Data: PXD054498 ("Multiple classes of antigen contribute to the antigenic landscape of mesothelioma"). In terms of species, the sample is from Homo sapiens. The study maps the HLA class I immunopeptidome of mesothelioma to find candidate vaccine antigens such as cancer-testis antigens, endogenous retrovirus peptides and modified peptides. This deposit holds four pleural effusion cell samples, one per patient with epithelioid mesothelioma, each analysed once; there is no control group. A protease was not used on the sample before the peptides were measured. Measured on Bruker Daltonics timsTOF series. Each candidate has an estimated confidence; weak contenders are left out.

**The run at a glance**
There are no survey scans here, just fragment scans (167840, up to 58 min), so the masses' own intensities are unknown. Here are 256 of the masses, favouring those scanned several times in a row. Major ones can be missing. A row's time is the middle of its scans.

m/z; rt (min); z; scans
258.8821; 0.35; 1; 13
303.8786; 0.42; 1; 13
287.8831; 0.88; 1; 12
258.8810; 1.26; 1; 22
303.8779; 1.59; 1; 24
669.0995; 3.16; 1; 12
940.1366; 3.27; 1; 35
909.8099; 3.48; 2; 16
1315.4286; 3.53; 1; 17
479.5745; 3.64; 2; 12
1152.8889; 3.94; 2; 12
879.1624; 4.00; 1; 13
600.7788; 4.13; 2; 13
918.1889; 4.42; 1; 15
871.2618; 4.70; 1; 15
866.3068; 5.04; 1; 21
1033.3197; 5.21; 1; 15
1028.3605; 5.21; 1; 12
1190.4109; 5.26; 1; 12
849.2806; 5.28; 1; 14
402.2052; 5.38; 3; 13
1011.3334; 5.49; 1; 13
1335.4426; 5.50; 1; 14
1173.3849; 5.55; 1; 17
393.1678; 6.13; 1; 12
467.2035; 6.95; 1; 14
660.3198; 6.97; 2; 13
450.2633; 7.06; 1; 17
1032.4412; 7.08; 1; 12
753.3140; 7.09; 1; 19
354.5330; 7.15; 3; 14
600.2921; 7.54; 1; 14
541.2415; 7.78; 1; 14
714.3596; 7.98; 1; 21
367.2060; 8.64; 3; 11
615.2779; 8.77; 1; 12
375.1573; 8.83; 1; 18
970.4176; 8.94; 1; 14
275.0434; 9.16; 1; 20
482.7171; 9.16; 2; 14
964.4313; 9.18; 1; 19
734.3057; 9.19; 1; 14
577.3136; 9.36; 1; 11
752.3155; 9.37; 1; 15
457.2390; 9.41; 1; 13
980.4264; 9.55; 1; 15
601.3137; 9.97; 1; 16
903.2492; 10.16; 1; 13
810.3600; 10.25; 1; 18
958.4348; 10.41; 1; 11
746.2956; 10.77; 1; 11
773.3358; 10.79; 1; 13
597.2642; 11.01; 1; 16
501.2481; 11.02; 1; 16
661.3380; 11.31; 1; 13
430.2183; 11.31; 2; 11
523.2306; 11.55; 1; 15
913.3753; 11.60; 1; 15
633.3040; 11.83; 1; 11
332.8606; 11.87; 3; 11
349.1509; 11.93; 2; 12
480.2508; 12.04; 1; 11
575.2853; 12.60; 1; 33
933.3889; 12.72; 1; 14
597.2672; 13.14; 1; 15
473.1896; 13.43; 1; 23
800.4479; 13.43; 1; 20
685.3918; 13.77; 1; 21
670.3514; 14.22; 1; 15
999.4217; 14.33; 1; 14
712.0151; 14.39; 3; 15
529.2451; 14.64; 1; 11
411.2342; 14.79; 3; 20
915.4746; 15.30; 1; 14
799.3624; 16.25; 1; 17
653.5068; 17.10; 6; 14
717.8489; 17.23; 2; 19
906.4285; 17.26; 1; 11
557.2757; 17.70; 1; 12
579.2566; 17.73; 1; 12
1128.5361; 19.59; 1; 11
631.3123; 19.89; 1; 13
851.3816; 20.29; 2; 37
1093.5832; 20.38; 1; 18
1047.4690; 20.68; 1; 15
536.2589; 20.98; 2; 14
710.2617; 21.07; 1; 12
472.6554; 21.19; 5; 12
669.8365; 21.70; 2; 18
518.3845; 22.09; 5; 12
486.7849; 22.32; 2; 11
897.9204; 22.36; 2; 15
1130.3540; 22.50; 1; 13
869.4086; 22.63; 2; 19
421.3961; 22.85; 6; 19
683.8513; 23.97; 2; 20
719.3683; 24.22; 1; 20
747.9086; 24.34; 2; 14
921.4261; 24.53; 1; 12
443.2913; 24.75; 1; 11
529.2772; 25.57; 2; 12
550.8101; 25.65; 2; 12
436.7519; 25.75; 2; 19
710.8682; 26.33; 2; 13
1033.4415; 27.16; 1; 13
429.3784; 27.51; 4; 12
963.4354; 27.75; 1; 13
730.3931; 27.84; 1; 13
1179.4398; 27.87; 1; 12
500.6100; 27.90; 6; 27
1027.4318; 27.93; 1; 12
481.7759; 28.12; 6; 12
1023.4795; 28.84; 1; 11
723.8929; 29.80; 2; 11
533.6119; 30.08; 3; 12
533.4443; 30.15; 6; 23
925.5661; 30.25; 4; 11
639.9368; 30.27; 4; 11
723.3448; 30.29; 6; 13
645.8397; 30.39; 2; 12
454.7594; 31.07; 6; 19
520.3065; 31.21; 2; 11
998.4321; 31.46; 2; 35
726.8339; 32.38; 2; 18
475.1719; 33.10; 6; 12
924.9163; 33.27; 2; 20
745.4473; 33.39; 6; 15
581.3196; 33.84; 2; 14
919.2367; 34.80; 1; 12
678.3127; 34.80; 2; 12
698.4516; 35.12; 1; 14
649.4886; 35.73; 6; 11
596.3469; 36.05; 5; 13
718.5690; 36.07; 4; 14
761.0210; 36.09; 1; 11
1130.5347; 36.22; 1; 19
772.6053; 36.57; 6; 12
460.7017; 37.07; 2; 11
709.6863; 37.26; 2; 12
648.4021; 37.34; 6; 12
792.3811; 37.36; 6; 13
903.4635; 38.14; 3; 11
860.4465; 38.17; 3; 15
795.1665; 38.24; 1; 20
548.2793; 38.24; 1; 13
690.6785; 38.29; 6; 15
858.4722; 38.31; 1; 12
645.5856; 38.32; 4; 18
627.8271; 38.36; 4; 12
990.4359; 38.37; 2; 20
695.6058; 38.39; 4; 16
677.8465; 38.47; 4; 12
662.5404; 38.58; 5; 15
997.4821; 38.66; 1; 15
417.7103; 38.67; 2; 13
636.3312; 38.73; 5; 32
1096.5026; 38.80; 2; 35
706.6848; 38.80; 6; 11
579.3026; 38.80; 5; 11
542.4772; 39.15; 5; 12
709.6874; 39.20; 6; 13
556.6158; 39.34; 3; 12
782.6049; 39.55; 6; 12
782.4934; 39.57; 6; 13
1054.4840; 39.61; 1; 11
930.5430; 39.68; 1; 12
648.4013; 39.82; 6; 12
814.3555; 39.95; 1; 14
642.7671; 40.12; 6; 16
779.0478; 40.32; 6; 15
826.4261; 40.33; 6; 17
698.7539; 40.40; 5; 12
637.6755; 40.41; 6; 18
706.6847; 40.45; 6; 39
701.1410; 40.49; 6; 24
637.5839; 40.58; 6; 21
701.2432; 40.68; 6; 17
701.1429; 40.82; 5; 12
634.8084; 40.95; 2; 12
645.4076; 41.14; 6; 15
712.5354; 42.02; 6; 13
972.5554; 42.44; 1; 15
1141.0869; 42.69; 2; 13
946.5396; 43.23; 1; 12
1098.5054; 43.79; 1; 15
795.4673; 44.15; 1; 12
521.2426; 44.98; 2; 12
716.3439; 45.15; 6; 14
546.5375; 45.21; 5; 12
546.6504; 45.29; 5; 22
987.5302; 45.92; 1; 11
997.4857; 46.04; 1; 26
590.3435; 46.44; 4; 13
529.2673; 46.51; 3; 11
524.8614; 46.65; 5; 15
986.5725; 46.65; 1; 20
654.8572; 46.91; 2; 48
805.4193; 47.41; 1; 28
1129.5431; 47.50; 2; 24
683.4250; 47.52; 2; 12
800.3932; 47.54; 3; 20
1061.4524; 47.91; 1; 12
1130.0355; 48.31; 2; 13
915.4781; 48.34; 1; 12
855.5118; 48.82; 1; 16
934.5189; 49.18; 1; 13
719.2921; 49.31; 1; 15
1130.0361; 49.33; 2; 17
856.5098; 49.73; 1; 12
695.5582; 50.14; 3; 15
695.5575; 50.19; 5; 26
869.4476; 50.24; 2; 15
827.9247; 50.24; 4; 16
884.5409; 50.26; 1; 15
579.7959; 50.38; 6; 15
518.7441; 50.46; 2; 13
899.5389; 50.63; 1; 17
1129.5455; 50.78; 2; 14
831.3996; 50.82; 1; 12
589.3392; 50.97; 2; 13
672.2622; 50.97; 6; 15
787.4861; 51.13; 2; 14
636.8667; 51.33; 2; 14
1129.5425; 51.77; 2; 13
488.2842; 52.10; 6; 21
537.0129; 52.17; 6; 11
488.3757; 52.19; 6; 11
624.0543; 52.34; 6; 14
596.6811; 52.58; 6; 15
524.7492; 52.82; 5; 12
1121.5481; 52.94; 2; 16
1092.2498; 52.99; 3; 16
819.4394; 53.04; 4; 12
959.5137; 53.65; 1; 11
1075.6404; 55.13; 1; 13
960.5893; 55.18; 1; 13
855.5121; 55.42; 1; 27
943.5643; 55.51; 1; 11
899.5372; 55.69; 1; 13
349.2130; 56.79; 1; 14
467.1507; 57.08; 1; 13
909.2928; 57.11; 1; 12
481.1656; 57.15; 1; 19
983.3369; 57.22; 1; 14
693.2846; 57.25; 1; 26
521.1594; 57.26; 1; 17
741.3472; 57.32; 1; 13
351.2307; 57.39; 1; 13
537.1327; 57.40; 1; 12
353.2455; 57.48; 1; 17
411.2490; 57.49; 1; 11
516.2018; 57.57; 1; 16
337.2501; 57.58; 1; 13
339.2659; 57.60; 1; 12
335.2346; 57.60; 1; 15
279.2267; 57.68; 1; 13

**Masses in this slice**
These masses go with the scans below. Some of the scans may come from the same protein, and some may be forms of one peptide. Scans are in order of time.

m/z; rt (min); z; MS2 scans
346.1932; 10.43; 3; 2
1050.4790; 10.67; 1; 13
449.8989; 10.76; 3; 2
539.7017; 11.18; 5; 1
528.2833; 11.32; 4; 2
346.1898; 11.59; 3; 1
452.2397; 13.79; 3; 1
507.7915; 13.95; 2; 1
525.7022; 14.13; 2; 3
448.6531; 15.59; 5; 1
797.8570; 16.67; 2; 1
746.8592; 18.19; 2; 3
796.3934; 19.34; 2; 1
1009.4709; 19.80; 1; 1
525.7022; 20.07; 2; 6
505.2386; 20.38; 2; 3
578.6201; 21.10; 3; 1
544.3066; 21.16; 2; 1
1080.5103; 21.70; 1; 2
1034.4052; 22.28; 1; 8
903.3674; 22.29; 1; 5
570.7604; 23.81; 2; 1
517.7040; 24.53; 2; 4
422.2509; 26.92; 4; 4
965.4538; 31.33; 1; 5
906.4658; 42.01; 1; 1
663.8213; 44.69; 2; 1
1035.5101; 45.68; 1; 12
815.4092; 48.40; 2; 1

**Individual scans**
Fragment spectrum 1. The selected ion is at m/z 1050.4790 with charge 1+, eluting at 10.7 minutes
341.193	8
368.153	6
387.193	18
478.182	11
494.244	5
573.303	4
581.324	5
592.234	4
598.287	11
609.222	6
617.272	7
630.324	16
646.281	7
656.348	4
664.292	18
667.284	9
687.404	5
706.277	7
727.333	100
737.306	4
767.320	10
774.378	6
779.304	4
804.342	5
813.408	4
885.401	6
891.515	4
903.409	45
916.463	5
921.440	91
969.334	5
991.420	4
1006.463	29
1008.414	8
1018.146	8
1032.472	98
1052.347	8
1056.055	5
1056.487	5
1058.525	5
Best hit: ETRPAGDGTF - 0.90
Source protein: HLA class I histocompatibility antigen, A alpha chain (HLA-A, P04439) (or a close relative)
What each peak is: 664.292 = y7 | 921.440 = y9 | 387.193 = b3 | 727.333 = b7 | 885.401 = b9 | 478.182 = y5-H2O | 646.281 = y7-H2O | 767.320 = b8-NH3 | 1032.472 = p-H2O

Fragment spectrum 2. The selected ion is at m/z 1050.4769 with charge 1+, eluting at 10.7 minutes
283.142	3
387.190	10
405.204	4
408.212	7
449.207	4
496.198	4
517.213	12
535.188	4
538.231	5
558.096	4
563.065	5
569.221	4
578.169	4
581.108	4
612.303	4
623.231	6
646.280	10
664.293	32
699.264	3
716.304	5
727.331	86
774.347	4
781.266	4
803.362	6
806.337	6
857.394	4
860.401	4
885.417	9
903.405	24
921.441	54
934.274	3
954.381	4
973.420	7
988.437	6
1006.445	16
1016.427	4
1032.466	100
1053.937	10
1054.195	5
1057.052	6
The same precursor as scan 1 and at about the same time. Shared peaks include that scan's b3, b7, b9, y7 and y9.
Best hit: ETRPAGDGTF - 0.99
Source protein: HLA class I histocompatibility antigen, A alpha chain (HLA-A, P04439) (or a close relative)
What each peak is: 496.198 = y5 | 664.293 = y7 | 921.441 = y9 | 387.190 = b3 | 612.303 = b6 | 727.331 = b7 | 885.417 = b9 | 646.280 = y7-H2O | 803.362 = y8-NH3 | 903.405 = y9-H2O | 857.394 = a9 | 1032.466 = p-H2O

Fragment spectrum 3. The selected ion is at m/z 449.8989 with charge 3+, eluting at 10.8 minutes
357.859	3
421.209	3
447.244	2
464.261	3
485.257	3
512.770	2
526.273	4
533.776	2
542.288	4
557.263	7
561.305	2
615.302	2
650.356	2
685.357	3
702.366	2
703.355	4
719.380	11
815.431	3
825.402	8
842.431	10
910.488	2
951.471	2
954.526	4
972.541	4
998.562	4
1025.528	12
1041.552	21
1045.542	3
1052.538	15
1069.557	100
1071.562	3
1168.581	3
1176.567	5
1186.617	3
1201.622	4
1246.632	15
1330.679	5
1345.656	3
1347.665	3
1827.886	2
Best hit: TYRAHGRINPY - 0.99
Source protein: Large ribosomal subunit protein uL22 (RPL17, P18621)
What each peak is: 719.380 = y6 | 542.288 = y9(2+) | 1246.632 = y10 | 421.209 = b3 | 842.431 = b7 | 1069.557 = b9 | 533.776 = y9-NH3(2+) | 615.302 = y10-NH3(2+) | 825.402 = b7-NH3 | 1052.538 = b9-NH3 | 526.273 = b9-H2O(2+) | 1041.552 = a9 | 1347.665 = p

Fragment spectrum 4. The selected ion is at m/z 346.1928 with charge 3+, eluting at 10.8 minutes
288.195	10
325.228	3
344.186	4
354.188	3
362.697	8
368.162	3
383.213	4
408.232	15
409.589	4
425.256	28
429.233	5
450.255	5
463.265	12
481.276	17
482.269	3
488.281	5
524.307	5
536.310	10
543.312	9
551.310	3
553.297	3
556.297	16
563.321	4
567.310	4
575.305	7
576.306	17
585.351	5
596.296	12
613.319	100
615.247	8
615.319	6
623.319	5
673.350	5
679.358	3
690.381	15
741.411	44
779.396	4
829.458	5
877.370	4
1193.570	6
Best hit: (-17.03)-QAIKGMHIR - 0.99
Source protein: Large ribosomal subunit protein uL22 (RPL17, P18621)
What each peak is: 288.195 = y2 | 425.256 = y3 | 556.297 = y4 | 613.319 = y5 | 741.411 = y6 | 463.265 = y8(2+) | 481.276 = b5 | 408.232 = y3-NH3 | 596.296 = y5-NH3 | 362.697 = y6-NH3(2+)

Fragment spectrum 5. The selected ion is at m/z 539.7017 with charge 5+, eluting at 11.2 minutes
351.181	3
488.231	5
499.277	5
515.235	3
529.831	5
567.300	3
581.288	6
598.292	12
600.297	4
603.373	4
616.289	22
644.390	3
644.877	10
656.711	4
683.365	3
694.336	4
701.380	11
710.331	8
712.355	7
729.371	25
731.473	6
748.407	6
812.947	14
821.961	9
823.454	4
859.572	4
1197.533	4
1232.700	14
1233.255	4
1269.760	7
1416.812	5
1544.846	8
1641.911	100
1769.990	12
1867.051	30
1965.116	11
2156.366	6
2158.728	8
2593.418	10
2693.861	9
Best hit: TEKEQIVPKPEEEVAQKKKISQK - 0.99
Source protein: Large ribosomal subunit protein uL22 (RPL17, P18621)
What each peak is: 603.373 = y5 | 731.473 = y6 | 859.572 = y7 | 529.831 = y9(2+) | 1544.846 = y13 | 1641.911 = y14 | 1769.990 = y15 | 1867.051 = y16 | 1232.700 = y21(2+) | 2593.418 = y22 | 488.231 = b4 | 616.289 = b5 | 729.371 = b6 | 1269.760 = y11-NH3 | 812.947 = y14-NH3(2+) | 712.355 = b6-NH3 | 567.300 = b10-NH3(2+) | 701.380 = a6 | 499.277 = internal KEQI | 515.235 = internal EKEQ | 581.288 = internal PKPEE | 710.331 = internal PKPEEE

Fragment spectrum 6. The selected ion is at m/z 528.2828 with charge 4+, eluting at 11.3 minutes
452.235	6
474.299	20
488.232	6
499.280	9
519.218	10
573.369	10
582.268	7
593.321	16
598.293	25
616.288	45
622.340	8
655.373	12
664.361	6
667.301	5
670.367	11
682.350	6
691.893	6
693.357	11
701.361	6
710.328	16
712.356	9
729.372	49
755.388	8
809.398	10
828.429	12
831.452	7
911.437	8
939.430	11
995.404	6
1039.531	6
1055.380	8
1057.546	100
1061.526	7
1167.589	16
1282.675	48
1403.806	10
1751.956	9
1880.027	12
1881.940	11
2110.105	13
Compared with scan 5, this peptide measures about 584.37 Da lighter. Recurring here: scan 5's b4, b5 and b6. Shifted by that mass: scan 5's y14 to 1057.546 (y9 here), y16 to 1282.675 (y11 here).
Best hit: TEKEQIVPKPEEEVAQKK - 0.99
Source protein: Large ribosomal subunit protein uL22 (RPL17, P18621)
What each peak is: 474.299 = y4 | 573.369 = y5 | 831.452 = y7 | 1057.546 = y9 | 593.321 = y10(2+) | 1282.675 = y11 | 1751.956 = y15 | 1880.027 = y16 | 670.367 = y17(3+) | 488.232 = b4 | 616.288 = b5 | 729.372 = b6 | 828.429 = b7 | 1039.531 = y9-H2O | 712.356 = b6-NH3 | 2110.105 = p | 499.280 = internal KEQI | 710.328 = internal PKPEEE

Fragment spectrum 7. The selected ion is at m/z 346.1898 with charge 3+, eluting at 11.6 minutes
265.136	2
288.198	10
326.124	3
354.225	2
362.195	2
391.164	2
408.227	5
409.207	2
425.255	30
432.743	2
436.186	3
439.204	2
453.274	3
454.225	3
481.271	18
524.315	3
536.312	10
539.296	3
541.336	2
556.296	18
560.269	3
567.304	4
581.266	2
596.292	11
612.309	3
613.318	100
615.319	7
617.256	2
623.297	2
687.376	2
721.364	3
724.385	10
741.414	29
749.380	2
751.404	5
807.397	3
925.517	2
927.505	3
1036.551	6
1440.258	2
The same precursor as scan 4. Recurring here: scan 4's b5, y2, y3, y4, y5 and y6.
Best hit: (-17.03)-QAIKGMHIR - 0.90
Source protein: Large ribosomal subunit protein uL22 (RPL17, P18621)
What each peak is: 288.198 = y2 | 425.255 = y3 | 556.296 = y4 | 613.318 = y5 | 741.414 = y6 | 925.517 = y8 | 481.271 = b5 | 612.309 = b6 | 749.380 = b7 | 408.227 = y3-NH3 | 596.292 = y5-NH3 | 724.385 = y6-NH3 | 453.274 = a5 | 721.364 = a7 | 1036.551 = p | 326.124 = internal GMH | 439.204 = internal GMHI

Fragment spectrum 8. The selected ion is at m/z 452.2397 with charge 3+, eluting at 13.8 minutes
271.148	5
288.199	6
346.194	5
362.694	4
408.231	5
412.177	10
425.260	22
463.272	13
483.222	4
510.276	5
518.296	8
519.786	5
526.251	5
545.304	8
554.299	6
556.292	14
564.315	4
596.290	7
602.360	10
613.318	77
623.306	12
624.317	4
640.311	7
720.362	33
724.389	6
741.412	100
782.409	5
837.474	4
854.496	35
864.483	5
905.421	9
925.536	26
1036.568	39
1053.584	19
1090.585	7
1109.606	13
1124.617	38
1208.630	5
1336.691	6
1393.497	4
Compared with scan 4, the neutral mass is about 318.14 Da heavier. Recurring here: scan 4's y2, y3, y4, y5, y6 and y8(2+).
Best hit: ETAQAIKGMHIR - 0.99
Source protein: Large ribosomal subunit protein uL22 (RPL17, P18621)
What each peak is: 288.199 = y2 | 425.260 = y3 | 556.292 = y4 | 613.318 = y5 | 741.412 = y6 | 854.496 = y7 | 925.536 = y8 | 463.272 = y8(2+) | 1053.584 = y9 | 1124.617 = y10 | 408.231 = y3-NH3 | 837.474 = y7-NH3 | 1036.568 = y9-NH3 | 554.299 = y10-NH3(2+) | 1208.630 = y11-NH3 | 412.177 = b4-H2O | 483.222 = b5-H2O | 596.290 = b6-H2O | 724.389 = b7-H2O | 362.694 = b7-H2O(2+) | 782.409 = b8-NH3

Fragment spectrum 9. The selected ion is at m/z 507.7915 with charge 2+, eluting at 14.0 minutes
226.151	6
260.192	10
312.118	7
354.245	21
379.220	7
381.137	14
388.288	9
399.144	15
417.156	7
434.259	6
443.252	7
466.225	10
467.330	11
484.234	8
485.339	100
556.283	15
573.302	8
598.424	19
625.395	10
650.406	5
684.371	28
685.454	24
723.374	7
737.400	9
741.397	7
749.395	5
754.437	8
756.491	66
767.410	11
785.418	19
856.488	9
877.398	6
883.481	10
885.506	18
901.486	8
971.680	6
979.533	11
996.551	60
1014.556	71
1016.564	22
Best hit: EEASIPKKL - 0.99
Source protein: Dual specificity protein phosphatase 16 (DUSP16, Q9BY84)
What each peak is: 260.192 = y2 | 388.288 = y3 | 485.339 = y4 | 598.424 = y5 | 685.454 = y6 | 756.491 = y7 | 417.156 = b4 | 883.481 = b8 | 467.330 = y4-H2O | 434.259 = y8-H2O(2+) | 312.118 = b3-H2O | 399.144 = b4-H2O | 226.151 = internal PK | 354.245 = internal PKK

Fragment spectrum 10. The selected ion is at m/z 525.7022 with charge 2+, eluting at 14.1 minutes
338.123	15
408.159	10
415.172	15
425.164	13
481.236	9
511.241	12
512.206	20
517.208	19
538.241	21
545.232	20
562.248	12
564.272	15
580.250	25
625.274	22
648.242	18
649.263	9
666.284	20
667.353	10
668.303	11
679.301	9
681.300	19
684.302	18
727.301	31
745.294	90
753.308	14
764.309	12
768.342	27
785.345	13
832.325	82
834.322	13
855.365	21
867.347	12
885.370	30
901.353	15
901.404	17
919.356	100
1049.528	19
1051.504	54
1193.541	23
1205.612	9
Best hit: MSSPCHIEM(+15.99) - 0.99
Source protein: Large ribosomal subunit protein uL22 (RPL17, P18621)
What each peak is: 545.232 = y4 | 648.242 = y5 | 745.294 = y6 | 832.325 = y7 | 919.356 = y8 | 481.236 = y4-CH4SO | 681.300 = y6-CH4SO | 855.365 = y8-CH4SO | 901.353 = y8-H2O | 867.347 = b8-H2O | 338.123 = internal PCH | 580.250 = internal PCHIE

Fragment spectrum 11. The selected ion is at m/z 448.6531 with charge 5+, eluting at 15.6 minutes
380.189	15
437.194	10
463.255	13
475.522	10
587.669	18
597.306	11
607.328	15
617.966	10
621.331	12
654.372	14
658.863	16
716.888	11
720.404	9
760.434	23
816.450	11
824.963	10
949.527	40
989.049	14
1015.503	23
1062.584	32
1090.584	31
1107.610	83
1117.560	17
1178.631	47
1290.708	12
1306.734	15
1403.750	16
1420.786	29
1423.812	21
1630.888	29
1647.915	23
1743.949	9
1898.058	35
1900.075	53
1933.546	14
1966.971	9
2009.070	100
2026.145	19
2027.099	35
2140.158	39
Best hit: VIEHIQVNKAPKMRRRTY - 0.99
Source protein: Large ribosomal subunit protein uL22 (RPL17, P18621)
What each peak is: 1107.610 = y8 | 1178.631 = y9 | 1306.734 = y10 | 1420.786 = y11 | 760.434 = y12(2+) | 1647.915 = y13 | 587.669 = y14(3+) | 1898.058 = y15 | 949.527 = y15(2+) | 2027.099 = y16 | 2140.158 = y17 | 720.404 = b6 | 1090.584 = y8-NH3 | 1403.750 = y11-NH3 | 1630.888 = y13-NH3 | 1743.949 = y14-NH3 | 2009.070 = y16-H2O | 380.189 = internal IEH

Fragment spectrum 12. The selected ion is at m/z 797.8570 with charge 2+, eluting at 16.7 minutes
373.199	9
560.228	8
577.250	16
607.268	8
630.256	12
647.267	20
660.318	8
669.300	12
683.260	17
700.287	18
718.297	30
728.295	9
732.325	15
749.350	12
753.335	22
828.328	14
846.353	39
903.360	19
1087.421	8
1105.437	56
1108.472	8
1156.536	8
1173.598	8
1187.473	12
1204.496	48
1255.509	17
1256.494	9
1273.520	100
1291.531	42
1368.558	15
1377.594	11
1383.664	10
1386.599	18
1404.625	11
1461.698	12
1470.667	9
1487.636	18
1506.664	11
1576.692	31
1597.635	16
Best hit: QAASSDSAQGSDVSLTA - 0.99
Source protein: HLA class I histocompatibility antigen, A alpha chain (HLA-A, P04439)
What each peak is: 749.350 = y8 | 560.228 = b6 | 647.267 = b7 | 718.297 = b8 | 846.353 = b9 | 903.360 = b10 | 1105.437 = b12 | 1204.496 = b13 | 1291.531 = b14 | 1404.625 = b15 | 373.199 = y4-H2O | 1377.594 = y15-H2O | 700.287 = b8-H2O | 828.328 = b9-H2O | 1087.421 = b12-H2O | 1187.473 = b13-NH3 | 1273.520 = b14-H2O | 1386.599 = b15-H2O | 1487.636 = b16-H2O

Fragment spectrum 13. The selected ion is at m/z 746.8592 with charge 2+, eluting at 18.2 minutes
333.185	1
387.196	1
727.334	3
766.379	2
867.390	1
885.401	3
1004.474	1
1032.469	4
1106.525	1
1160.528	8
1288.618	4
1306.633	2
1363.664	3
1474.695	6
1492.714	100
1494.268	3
Compared with scan 1, the neutral mass is about 442.23 Da heavier. Recurring here: that scan's b3, b7 and b9. Moved by the same mass: that scan's y7 to 1106.525 (y10 here), y9 to 1363.664 (y12 here).
Best hit: ETRPAGDGTFQKW - 0.99
Source protein: HLA class I histocompatibility antigen, A alpha chain (HLA-A, P04439) (or a close relative)
What each peak is: 333.185 = y2 | 766.379 = y6 | 1106.525 = y10 | 1363.664 = y12 | 387.196 = b3 | 727.334 = b7 | 885.401 = b9 | 1032.469 = b10 | 1160.528 = b11 | 1288.618 = b12 | 867.390 = b9-H2O | 1004.474 = a10 | 1492.714 = p

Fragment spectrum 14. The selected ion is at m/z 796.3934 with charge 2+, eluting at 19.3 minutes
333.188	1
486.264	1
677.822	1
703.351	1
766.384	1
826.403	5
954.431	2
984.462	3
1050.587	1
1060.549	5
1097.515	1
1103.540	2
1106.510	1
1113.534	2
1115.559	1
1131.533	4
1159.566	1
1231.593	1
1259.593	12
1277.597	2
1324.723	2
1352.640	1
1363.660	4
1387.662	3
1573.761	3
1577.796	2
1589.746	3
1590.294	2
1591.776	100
Compared with scan 13, this peptide measures about 99.07 Da heavier. Recurring here: that scan's y2, y6, y10 and y12. Shifted by that mass: scan 13's b3 to 486.264 (b4 here), b7 to 826.403 (b8 here), b9 to 984.462 (b10 here), b10 to 1131.533 (b11 here), b11 to 1259.593 (b12 here).
Best hit: VETRPAGDGTFQKW - 0.99
Source protein: HLA class I histocompatibility antigen, A alpha chain (HLA-A, P04439) (or a close relative)
What each peak is: 333.188 = y2 | 766.384 = y6 | 1106.510 = y10 | 1363.660 = y12 | 486.264 = b4 | 826.403 = b8 | 984.462 = b10 | 1131.533 = b11 | 1259.593 = b12 | 1387.662 = b13 | 1113.534 = b11-H2O | 1103.540 = a11 | 1231.593 = a12 | 1591.776 = p

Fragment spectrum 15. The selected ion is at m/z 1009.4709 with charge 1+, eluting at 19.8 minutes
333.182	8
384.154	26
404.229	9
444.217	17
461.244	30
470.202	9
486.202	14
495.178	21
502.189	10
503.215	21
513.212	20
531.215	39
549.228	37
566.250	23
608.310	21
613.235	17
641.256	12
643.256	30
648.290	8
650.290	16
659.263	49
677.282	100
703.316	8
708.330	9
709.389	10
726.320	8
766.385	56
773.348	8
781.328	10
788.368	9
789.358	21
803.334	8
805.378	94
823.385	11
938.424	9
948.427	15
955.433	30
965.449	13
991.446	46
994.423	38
Compared with scan 13, the neutral mass is about 483.24 Da lighter. The peaks in common include scan 13's y2 and y6. Moved by the same mass: that scan's b10 to 549.228 (b6 here), b11 to 677.282 (b7 here), b12 to 805.378 (b8 here).
Best hit: AGDGTFQKW - 0.99
Source protein: HLA class I histocompatibility antigen, A alpha chain (HLA-A, P04439) (or a close relative)
What each peak is: 333.182 = y2 | 461.244 = y3 | 608.310 = y4 | 766.385 = y6 | 938.424 = y8 | 549.228 = b6 | 677.282 = b7 | 805.378 = b8 | 384.154 = b5-H2O | 531.215 = b6-H2O | 659.263 = b7-H2O | 788.368 = b8-NH3 | 991.446 = p-H2O | 404.229 = internal FQK

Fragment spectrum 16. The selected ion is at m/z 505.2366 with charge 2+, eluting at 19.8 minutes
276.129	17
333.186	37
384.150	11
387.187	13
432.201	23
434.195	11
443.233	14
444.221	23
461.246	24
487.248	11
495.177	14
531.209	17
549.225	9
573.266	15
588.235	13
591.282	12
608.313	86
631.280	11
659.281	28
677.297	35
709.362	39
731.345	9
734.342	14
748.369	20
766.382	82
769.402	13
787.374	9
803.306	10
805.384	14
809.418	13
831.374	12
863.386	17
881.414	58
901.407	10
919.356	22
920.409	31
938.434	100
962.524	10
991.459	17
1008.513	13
The same neutral mass as scan 15, in a different charge state and at about the same time. The peaks in common include scan 15's b6, b7, b8, y2, y3, y4, y6 and y8.
Best hit: AGDGTFQKW - 0.99
Source protein: HLA class I histocompatibility antigen, A alpha chain (HLA-A, P04439) (or a close relative)
What each peak is: 333.186 = y2 | 461.246 = y3 | 608.313 = y4 | 709.362 = y5 | 766.382 = y6 | 881.414 = y7 | 938.434 = y8 | 549.225 = b6 | 677.297 = b7 | 805.384 = b8 | 443.233 = y3-H2O | 444.221 = y3-NH3 | 591.282 = y4-NH3 | 748.369 = y6-H2O | 863.386 = y7-H2O | 432.201 = y7-H2O(2+) | 920.409 = y8-H2O | 384.150 = b5-H2O | 531.209 = b6-H2O | 659.281 = b7-H2O | 787.374 = b8-H2O | 276.129 = internal FQ | 434.195 = internal GTFQ

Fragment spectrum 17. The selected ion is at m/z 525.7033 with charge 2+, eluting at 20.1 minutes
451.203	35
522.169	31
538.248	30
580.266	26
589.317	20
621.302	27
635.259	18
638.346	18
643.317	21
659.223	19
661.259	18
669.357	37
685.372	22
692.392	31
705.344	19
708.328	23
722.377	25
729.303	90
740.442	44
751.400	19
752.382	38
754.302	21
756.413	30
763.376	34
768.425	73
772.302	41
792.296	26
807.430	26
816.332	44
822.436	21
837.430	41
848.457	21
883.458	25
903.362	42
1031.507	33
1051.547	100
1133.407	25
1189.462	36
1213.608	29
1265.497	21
Best hit: M(+15.99)SSPCHIEM - 0.99
Source protein: Large ribosomal subunit protein uL22 (RPL17, P18621)
What each peak is: 729.303 = y6 | 816.332 = y7 | 903.362 = y8 | 522.169 = b5 | 659.223 = b6 | 772.302 = b7 | 754.302 = b7-H2O | 451.203 = internal PCHI

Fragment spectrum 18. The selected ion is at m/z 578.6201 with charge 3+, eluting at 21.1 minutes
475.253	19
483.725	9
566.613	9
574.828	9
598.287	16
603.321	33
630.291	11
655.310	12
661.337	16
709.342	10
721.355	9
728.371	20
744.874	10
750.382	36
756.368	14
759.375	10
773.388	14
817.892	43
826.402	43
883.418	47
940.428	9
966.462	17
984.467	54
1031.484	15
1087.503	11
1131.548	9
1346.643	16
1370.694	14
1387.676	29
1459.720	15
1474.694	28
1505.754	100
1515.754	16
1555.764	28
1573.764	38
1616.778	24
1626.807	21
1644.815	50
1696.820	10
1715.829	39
Against scan 14, this peptide measures about 142.07 Da heavier. Recurring here: that scan's b8, b10, b11 and b13. Moved by the same mass: scan 14's y2 to 475.253 (y4 here), y12 to 1505.754 (y14 here).
Best hit: VETRPAGDGTFQKWAA - 0.99
Source protein: HLA class I histocompatibility antigen, A alpha chain (HLA-A, P04439) (or a close relative)
What each peak is: 475.253 = y4 | 603.321 = y5 | 750.382 = y6 | 1505.754 = y14 | 817.892 = y15(2+) | 826.402 = b8 | 883.418 = b9 | 984.467 = b10 | 1131.548 = b11 | 630.291 = b12(2+) | 1387.676 = b13 | 1573.764 = b14 | 1644.815 = b15 | 744.874 = y14-NH3(2+) | 1616.778 = y15-H2O | 966.462 = b10-H2O | 483.725 = b10-H2O(2+) | 1370.694 = b13-NH3 | 1555.764 = b14-H2O | 1626.807 = b15-H2O

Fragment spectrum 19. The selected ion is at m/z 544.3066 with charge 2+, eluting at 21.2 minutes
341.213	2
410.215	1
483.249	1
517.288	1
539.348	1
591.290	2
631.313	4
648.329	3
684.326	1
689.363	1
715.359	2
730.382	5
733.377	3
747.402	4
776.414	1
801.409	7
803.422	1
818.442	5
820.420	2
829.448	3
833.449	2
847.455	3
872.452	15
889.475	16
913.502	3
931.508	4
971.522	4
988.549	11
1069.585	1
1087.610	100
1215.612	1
Best hit: VVAAVMWRR - 0.99
Source protein: HLA class I histocompatibility antigen, A alpha chain (HLA-A, P04439)
What each peak is: 517.288 = y3 | 648.329 = y4 | 747.402 = y5 | 818.442 = y6 | 889.475 = y7 | 988.549 = y8 | 341.213 = b4 | 913.502 = b8 | 631.313 = y4-NH3 | 730.382 = y5-NH3 | 801.409 = y6-NH3 | 872.452 = y7-NH3 | 971.522 = y8-NH3 | 1087.610 = p

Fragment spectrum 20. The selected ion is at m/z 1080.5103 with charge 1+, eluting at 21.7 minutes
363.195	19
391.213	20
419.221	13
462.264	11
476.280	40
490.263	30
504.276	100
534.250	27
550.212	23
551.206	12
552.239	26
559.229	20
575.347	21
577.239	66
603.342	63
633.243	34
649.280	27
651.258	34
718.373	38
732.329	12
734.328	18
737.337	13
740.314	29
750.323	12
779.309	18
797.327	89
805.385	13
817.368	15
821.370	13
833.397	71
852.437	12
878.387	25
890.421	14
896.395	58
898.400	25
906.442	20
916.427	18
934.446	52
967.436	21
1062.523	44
Best hit: IAVGYVDDTQ - 0.99
Source protein: HLA class I histocompatibility antigen, A alpha chain (HLA-A, P04439)
What each peak is: 577.239 = y5 | 740.314 = y6 | 797.327 = y7 | 896.395 = y8 | 967.436 = y9 | 504.276 = b5 | 603.342 = b6 | 718.373 = b7 | 833.397 = b8 | 934.446 = b9 | 559.229 = y5-H2O | 779.309 = y7-H2O | 878.387 = y8-H2O | 916.427 = b9-H2O | 476.280 = a5 | 575.347 = a6 | 906.442 = a9 | 1062.523 = p-H2O | 419.221 = internal VGYV

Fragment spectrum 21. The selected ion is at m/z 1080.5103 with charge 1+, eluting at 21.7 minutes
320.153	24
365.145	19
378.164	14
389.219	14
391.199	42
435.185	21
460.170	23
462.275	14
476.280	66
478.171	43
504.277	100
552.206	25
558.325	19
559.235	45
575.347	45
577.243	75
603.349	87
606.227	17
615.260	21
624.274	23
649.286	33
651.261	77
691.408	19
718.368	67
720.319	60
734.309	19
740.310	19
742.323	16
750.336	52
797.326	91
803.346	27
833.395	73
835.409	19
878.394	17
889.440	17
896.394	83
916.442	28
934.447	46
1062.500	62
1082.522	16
Same precursor as scan 20 and at about the same time. The peaks in common include that scan's b6, b7, b8, b9, y5, y6, y7 and y8.
Best hit: IAVGYVDDTQ - 0.99
Source protein: HLA class I histocompatibility antigen, A alpha chain (HLA-A, P04439)
What each peak is: 478.171 = y4 | 577.243 = y5 | 740.310 = y6 | 797.326 = y7 | 896.394 = y8 | 504.277 = b5 | 603.349 = b6 | 718.368 = b7 | 833.395 = b8 | 934.447 = b9 | 460.170 = y4-H2O | 559.235 = y5-H2O | 878.394 = y8-H2O | 916.442 = b9-H2O | 476.280 = a5 | 575.347 = a6 | 1062.500 = p-H2O | 320.153 = internal VGY | 378.164 = internal YVD | 391.199 = internal AVGY | 435.185 = internal GYVD

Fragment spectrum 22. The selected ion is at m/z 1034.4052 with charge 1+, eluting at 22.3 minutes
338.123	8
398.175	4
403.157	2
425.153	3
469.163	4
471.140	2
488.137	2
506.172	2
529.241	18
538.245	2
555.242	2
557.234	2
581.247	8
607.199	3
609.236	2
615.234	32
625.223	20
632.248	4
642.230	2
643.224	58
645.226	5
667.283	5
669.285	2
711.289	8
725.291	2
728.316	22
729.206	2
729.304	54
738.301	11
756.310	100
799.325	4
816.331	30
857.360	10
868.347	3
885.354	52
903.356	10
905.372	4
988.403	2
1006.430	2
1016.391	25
Relative to scan 10, the neutral mass is about 15.99 Da lighter. Moved by the same mass: that scan's y4 to 529.241, y5 to 632.248, y6 to 729.304, y7 to 816.331, y8 to 903.356.
Best hit: MSSPCHIEM - 0.99
Source protein: Large ribosomal subunit protein uL22 (RPL17, P18621)
What each peak is: 529.241 = y4 | 632.248 = y5 | 729.304 = y6 | 816.331 = y7 | 903.356 = y8 | 403.157 = b4 | 506.172 = b5 | 643.224 = b6 | 756.310 = b7 | 885.354 = b8 | 711.289 = y6-H2O | 625.223 = b6-H2O | 738.301 = b7-H2O | 615.234 = a6 | 728.316 = a7 | 857.360 = a8 | 1016.391 = p-H2O | 338.123 = internal PCH | 425.153 = internal SPCH

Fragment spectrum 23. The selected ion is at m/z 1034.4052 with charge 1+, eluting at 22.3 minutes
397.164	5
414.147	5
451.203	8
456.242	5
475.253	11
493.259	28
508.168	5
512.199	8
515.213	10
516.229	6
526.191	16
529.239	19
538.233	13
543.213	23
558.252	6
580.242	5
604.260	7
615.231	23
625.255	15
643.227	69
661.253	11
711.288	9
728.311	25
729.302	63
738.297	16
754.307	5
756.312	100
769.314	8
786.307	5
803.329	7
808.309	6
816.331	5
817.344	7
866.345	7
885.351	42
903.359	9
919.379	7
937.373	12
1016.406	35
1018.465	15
The same precursor as scan 22 and at about the same time. The peaks in common include that scan's b6, b7, b8, y4, y6, y7 and y8.
Best hit: MSSPCHIEM - 0.99
Source protein: Large ribosomal subunit protein uL22 (RPL17, P18621)
What each peak is: 529.239 = y4 | 729.302 = y6 | 816.331 = y7 | 903.359 = y8 | 643.227 = b6 | 756.312 = b7 | 885.351 = b8 | 711.288 = y6-H2O | 738.297 = b7-H2O | 615.231 = a6 | 728.311 = a7 | 451.203 = internal PCHI | 580.242 = internal PCHIE

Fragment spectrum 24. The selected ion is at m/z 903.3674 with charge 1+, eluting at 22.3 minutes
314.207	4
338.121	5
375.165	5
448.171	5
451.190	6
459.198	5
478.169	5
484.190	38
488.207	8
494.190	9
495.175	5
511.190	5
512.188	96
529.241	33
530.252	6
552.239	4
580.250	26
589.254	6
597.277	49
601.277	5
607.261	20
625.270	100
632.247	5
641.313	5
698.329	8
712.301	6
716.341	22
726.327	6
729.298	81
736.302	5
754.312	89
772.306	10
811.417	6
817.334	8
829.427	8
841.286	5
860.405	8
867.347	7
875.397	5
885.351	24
Against scan 22, this peptide measures about 131.04 Da lighter. Recurring here: scan 22's y4, y5 and y6. Moved by the same mass: that scan's b6 to 512.188 (b5 here), b7 to 625.270 (b6 here), b8 to 754.312 (b7 here).
Best hit: SSPCHIEM - 0.98
Source protein: Large ribosomal subunit protein uL22 (RPL17, P18621)
What each peak is: 529.241 = y4 | 632.247 = y5 | 729.298 = y6 | 512.188 = b5 | 625.270 = b6 | 754.312 = b7 | 607.261 = b6-H2O | 736.302 = b7-H2O | 484.190 = a5 | 597.277 = a6 | 726.327 = a7 | 885.351 = p-H2O | 338.121 = internal PCH | 580.250 = internal PCHIE | 530.252 = y4+i

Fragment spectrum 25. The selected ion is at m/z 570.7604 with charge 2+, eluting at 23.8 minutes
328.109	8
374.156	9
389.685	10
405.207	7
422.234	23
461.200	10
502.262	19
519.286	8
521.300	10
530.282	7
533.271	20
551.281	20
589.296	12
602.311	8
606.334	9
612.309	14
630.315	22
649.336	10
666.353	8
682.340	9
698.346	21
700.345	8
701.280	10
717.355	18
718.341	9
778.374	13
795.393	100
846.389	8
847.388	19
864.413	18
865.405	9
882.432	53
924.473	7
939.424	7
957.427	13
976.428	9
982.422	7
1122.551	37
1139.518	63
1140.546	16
Best hit: EESPFEKQF - 0.99
Source protein: Dual specificity protein phosphatase 16 (DUSP16, Q9BY84)
What each peak is: 422.234 = y3 | 551.281 = y4 | 698.346 = y5 | 795.393 = y6 | 882.432 = y7 | 847.388 = b7 | 405.207 = y3-NH3 | 533.271 = y4-H2O | 778.374 = y6-NH3 | 389.685 = y6-NH3(2+) | 864.413 = y7-H2O | 865.405 = y7-NH3 | 328.109 = b3-H2O | 701.280 = b6-H2O | 957.427 = b8-H2O | 461.200 = internal ESPF | 502.262 = internal PFEK | 630.315 = internal PFEKQ

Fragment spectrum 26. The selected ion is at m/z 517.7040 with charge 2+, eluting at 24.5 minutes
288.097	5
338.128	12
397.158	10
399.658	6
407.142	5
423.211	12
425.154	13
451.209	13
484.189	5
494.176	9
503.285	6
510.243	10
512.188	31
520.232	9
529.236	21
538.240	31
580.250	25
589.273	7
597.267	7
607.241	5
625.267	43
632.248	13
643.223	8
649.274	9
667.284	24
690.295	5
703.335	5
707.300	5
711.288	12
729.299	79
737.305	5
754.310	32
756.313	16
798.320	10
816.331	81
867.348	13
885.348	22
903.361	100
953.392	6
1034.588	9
Same neutral mass as scan 22, in a different charge state, but 2 min later. Recurring here: that scan's b6, b7, b8, y4, y5, y6, y7 and y8.
Best hit: MSSPCHIEM - 0.99
Source protein: Large ribosomal subunit protein uL22 (RPL17, P18621)
What each peak is: 529.236 = y4 | 632.248 = y5 | 729.299 = y6 | 816.331 = y7 | 903.361 = y8 | 643.223 = b6 | 756.313 = b7 | 885.348 = b8 | 711.288 = y6-H2O | 798.320 = y7-H2O | 399.658 = y7-H2O(2+) | 288.097 = b3-H2O | 867.348 = b8-H2O | 338.128 = internal PCH | 425.154 = internal SPCH | 451.209 = internal PCHI | 580.250 = internal PCHIE

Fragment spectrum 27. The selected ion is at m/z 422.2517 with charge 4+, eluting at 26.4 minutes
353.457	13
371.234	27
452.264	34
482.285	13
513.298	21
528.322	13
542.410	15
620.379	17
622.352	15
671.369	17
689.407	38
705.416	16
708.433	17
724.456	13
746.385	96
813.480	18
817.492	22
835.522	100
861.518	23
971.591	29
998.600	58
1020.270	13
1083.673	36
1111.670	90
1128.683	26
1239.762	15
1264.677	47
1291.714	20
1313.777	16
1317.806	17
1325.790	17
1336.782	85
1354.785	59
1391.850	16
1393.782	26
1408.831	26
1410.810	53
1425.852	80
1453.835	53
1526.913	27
Best hit: no confident match

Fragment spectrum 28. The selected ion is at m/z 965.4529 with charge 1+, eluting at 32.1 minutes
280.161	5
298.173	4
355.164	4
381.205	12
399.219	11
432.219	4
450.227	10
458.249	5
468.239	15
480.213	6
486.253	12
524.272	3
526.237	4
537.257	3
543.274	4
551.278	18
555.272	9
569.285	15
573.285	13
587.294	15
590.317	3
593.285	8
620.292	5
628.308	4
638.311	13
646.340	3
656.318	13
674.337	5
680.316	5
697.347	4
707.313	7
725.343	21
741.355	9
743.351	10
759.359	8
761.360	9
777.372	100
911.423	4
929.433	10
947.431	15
Best hit: STPSLTSSW - 0.99
Source protein: Dual specificity protein phosphatase 16 (DUSP16, Q9BY84)
What each peak is: 480.213 = y4 | 593.285 = y5 | 680.316 = y6 | 777.372 = y7 | 486.253 = b5 | 587.294 = b6 | 674.337 = b7 | 761.360 = b8 | 759.359 = y7-H2O | 355.164 = b4-H2O | 468.239 = b5-H2O | 569.285 = b6-H2O | 656.318 = b7-H2O | 743.351 = b8-H2O | 646.340 = a7 | 947.431 = p-H2O | 280.161 = internal PSL-H2O | 298.173 = internal PSL | 399.219 = internal TPSL | 573.285 = internal PSLTSS

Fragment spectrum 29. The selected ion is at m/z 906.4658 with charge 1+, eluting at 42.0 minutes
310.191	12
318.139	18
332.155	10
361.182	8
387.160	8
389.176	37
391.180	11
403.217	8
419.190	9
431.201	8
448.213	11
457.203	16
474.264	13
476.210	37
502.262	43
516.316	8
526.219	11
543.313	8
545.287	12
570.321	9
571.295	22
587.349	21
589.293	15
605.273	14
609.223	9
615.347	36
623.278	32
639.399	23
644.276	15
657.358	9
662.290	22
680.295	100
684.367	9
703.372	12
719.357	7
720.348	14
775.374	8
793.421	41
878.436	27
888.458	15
Best hit: IIGPYASW - 0.95
Source protein: Ceramide synthase 5 (CERS5, Q8N5B7)
What each peak is: 526.219 = y4 | 623.278 = y5 | 680.295 = y6 | 615.347 = b6 | 605.273 = y5-H2O | 662.290 = y6-H2O | 775.374 = y7-H2O | 684.367 = b7-H2O | 587.349 = a6 | 888.458 = p-H2O | 332.155 = internal PYA | 389.176 = internal GPYA | 419.190 = internal PYAS

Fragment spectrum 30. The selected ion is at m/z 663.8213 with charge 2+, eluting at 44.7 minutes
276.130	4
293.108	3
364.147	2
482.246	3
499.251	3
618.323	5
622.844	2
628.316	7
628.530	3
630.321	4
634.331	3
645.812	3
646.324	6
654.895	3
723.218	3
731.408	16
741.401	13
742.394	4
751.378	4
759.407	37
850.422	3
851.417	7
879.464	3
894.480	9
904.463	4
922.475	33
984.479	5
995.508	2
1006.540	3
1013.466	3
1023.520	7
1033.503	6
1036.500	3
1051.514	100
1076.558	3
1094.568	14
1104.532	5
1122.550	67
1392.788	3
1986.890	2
Best hit: ENVRFIYEAW - 0.99
Source protein: Mapk-regulated corepressor-interacting protein 1 (MCRIP1, C9JLW8)
What each peak is: 276.130 = y2 | 984.479 = y7 | 499.251 = b4 | 646.324 = b5 | 759.407 = b6 | 922.475 = b7 | 1051.514 = b8 | 1122.550 = b9 | 628.316 = b5-H2O | 741.401 = b6-H2O | 742.394 = b6-NH3 | 904.463 = b7-H2O | 1033.503 = b8-H2O | 1104.532 = b9-H2O | 618.323 = a5 | 731.408 = a6 | 894.480 = a7 | 1023.520 = a8 | 293.108 = internal YE | 364.147 = internal YEA

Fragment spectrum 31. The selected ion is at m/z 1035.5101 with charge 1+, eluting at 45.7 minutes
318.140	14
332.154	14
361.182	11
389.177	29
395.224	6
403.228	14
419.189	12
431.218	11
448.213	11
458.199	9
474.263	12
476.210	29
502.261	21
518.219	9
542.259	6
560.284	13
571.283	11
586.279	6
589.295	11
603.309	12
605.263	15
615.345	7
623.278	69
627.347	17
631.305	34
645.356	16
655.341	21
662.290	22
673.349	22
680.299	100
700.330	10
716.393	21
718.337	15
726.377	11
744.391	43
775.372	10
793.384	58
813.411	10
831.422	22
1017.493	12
Against scan 29, the neutral mass is about 129.04 Da heavier. Shared peaks include scan 29's y5 and y6. Moved by the same mass: scan 29's b6 to 744.391 (b7 here).
Best hit: EIIGPYASW - 0.99
Source protein: Ceramide synthase 5 (CERS5, Q8N5B7)
What each peak is: 623.278 = y5 | 680.299 = y6 | 793.384 = y7 | 673.349 = b6 | 744.391 = b7 | 831.422 = b8 | 605.263 = y5-H2O | 662.290 = y6-H2O | 775.372 = y7-H2O | 395.224 = b4-H2O | 655.341 = b6-H2O | 726.377 = b7-H2O | 813.411 = b8-H2O | 645.356 = a6 | 716.393 = a7 | 1017.493 = p-H2O | 318.140 = internal GPY | 332.154 = internal PYA | 389.177 = internal GPYA | 419.189 = internal PYAS

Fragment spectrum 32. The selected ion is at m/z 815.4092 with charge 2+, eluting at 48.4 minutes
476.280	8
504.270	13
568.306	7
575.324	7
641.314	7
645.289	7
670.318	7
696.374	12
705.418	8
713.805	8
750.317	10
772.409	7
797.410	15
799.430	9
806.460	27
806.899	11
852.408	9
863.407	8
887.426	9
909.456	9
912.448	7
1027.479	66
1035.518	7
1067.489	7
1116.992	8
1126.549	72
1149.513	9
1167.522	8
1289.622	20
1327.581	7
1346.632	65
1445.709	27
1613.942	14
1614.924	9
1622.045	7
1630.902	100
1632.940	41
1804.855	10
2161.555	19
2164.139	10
Compared with scan 20, the neutral mass is about 549.30 Da heavier. Recurring here: that scan's b5. Shifted by that mass: that scan's y5 to 1126.549 (y9 here), y6 to 1289.622 (y10 here), y7 to 1346.632 (y11 here), y8 to 1445.709 (y12 here).
Best hit: IAVGYVDDTQFVRF - 0.99
Source protein: HLA class I histocompatibility antigen, A alpha chain (HLA-A, P04439)
What each peak is: 568.306 = y4 | 696.374 = y5 | 797.410 = y6 | 912.448 = y7 | 1027.479 = y8 | 1126.549 = y9 | 1289.622 = y10 | 645.289 = y10(2+) | 1346.632 = y11 | 1445.709 = y12 | 504.270 = b5 | 476.280 = a5 | 806.899 = p-NH3(2+)

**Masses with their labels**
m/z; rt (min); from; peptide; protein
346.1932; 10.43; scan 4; (-17.03)-QAIKGMHIR; RPL17
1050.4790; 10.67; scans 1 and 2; ETRPAGDGTF; HLA-A (or a close relative)
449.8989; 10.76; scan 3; TYRAHGRINPY; RPL17
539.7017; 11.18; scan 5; TEKEQIVPKPEEEVAQKKKISQK; RPL17
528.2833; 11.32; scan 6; TEKEQIVPKPEEEVAQKK; RPL17
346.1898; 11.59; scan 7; (-17.03)-QAIKGMHIR; RPL17
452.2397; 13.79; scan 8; ETAQAIKGMHIR; RPL17
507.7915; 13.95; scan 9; EEASIPKKL; DUSP16
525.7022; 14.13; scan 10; MSSPCHIEM(+15.99); RPL17
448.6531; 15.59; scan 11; VIEHIQVNKAPKMRRRTY; RPL17
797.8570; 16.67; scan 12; QAASSDSAQGSDVSLTA; HLA-A
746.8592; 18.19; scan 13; ETRPAGDGTFQKW; HLA-A (or a close relative)
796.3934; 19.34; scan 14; VETRPAGDGTFQKW; HLA-A (or a close relative)
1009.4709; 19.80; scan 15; AGDGTFQKW; HLA-A (or a close relative)
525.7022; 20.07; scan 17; M(+15.99)SSPCHIEM; RPL17
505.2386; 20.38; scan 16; AGDGTFQKW; HLA-A (or a close relative)
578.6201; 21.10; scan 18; VETRPAGDGTFQKWAA; HLA-A (or a close relative)
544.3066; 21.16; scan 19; VVAAVMWRR; HLA-A
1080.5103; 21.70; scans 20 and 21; IAVGYVDDTQ; HLA-A
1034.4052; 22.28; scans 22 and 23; MSSPCHIEM; RPL17
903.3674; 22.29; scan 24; SSPCHIEM; RPL17
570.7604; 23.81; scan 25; EESPFEKQF; DUSP16
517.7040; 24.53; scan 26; MSSPCHIEM; RPL17
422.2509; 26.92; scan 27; not assigned; -
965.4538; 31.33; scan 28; STPSLTSSW; DUSP16
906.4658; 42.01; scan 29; IIGPYASW; CERS5
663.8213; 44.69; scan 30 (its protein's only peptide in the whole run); ENVRFIYEAW; MCRIP1 (rests on one peptide)
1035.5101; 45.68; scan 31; EIIGPYASW; CERS5
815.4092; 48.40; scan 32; IAVGYVDDTQFVRF; HLA-A

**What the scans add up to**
- Scans 1, 2, 12, 13, 14, 15, 16, 18, 19, 20, 21 and 32: 9 peptides of HLA class I histocompatibility antigen, A alpha chain (HLA-A, P04439). These scans cover residues 47-60, 255-270, 326-334 and 346-362 of its 365 residues. 5 of the peptides could also come from a close relative.
- Scans 3, 4, 5, 6, 7, 8, 10, 11, 17, 22, 23, 24 and 26: 8 peptides of Large ribosomal subunit protein uL22 (RPL17, P18621). These scans cover residues 31-42, 113-148 and 151-173 of its 184 residues.
- Scans 9, 25 and 28: 3 peptides of Dual specificity protein phosphatase 16 (DUSP16, Q9BY84). These scans cover residues 463-471, 549-557 and 615-623 of its 665 residues.
- Scans 29 and 31: 2 peptides of Ceramide synthase 5 (CERS5, Q8N5B7). These scans cover residues 302-310 of its 392 residues.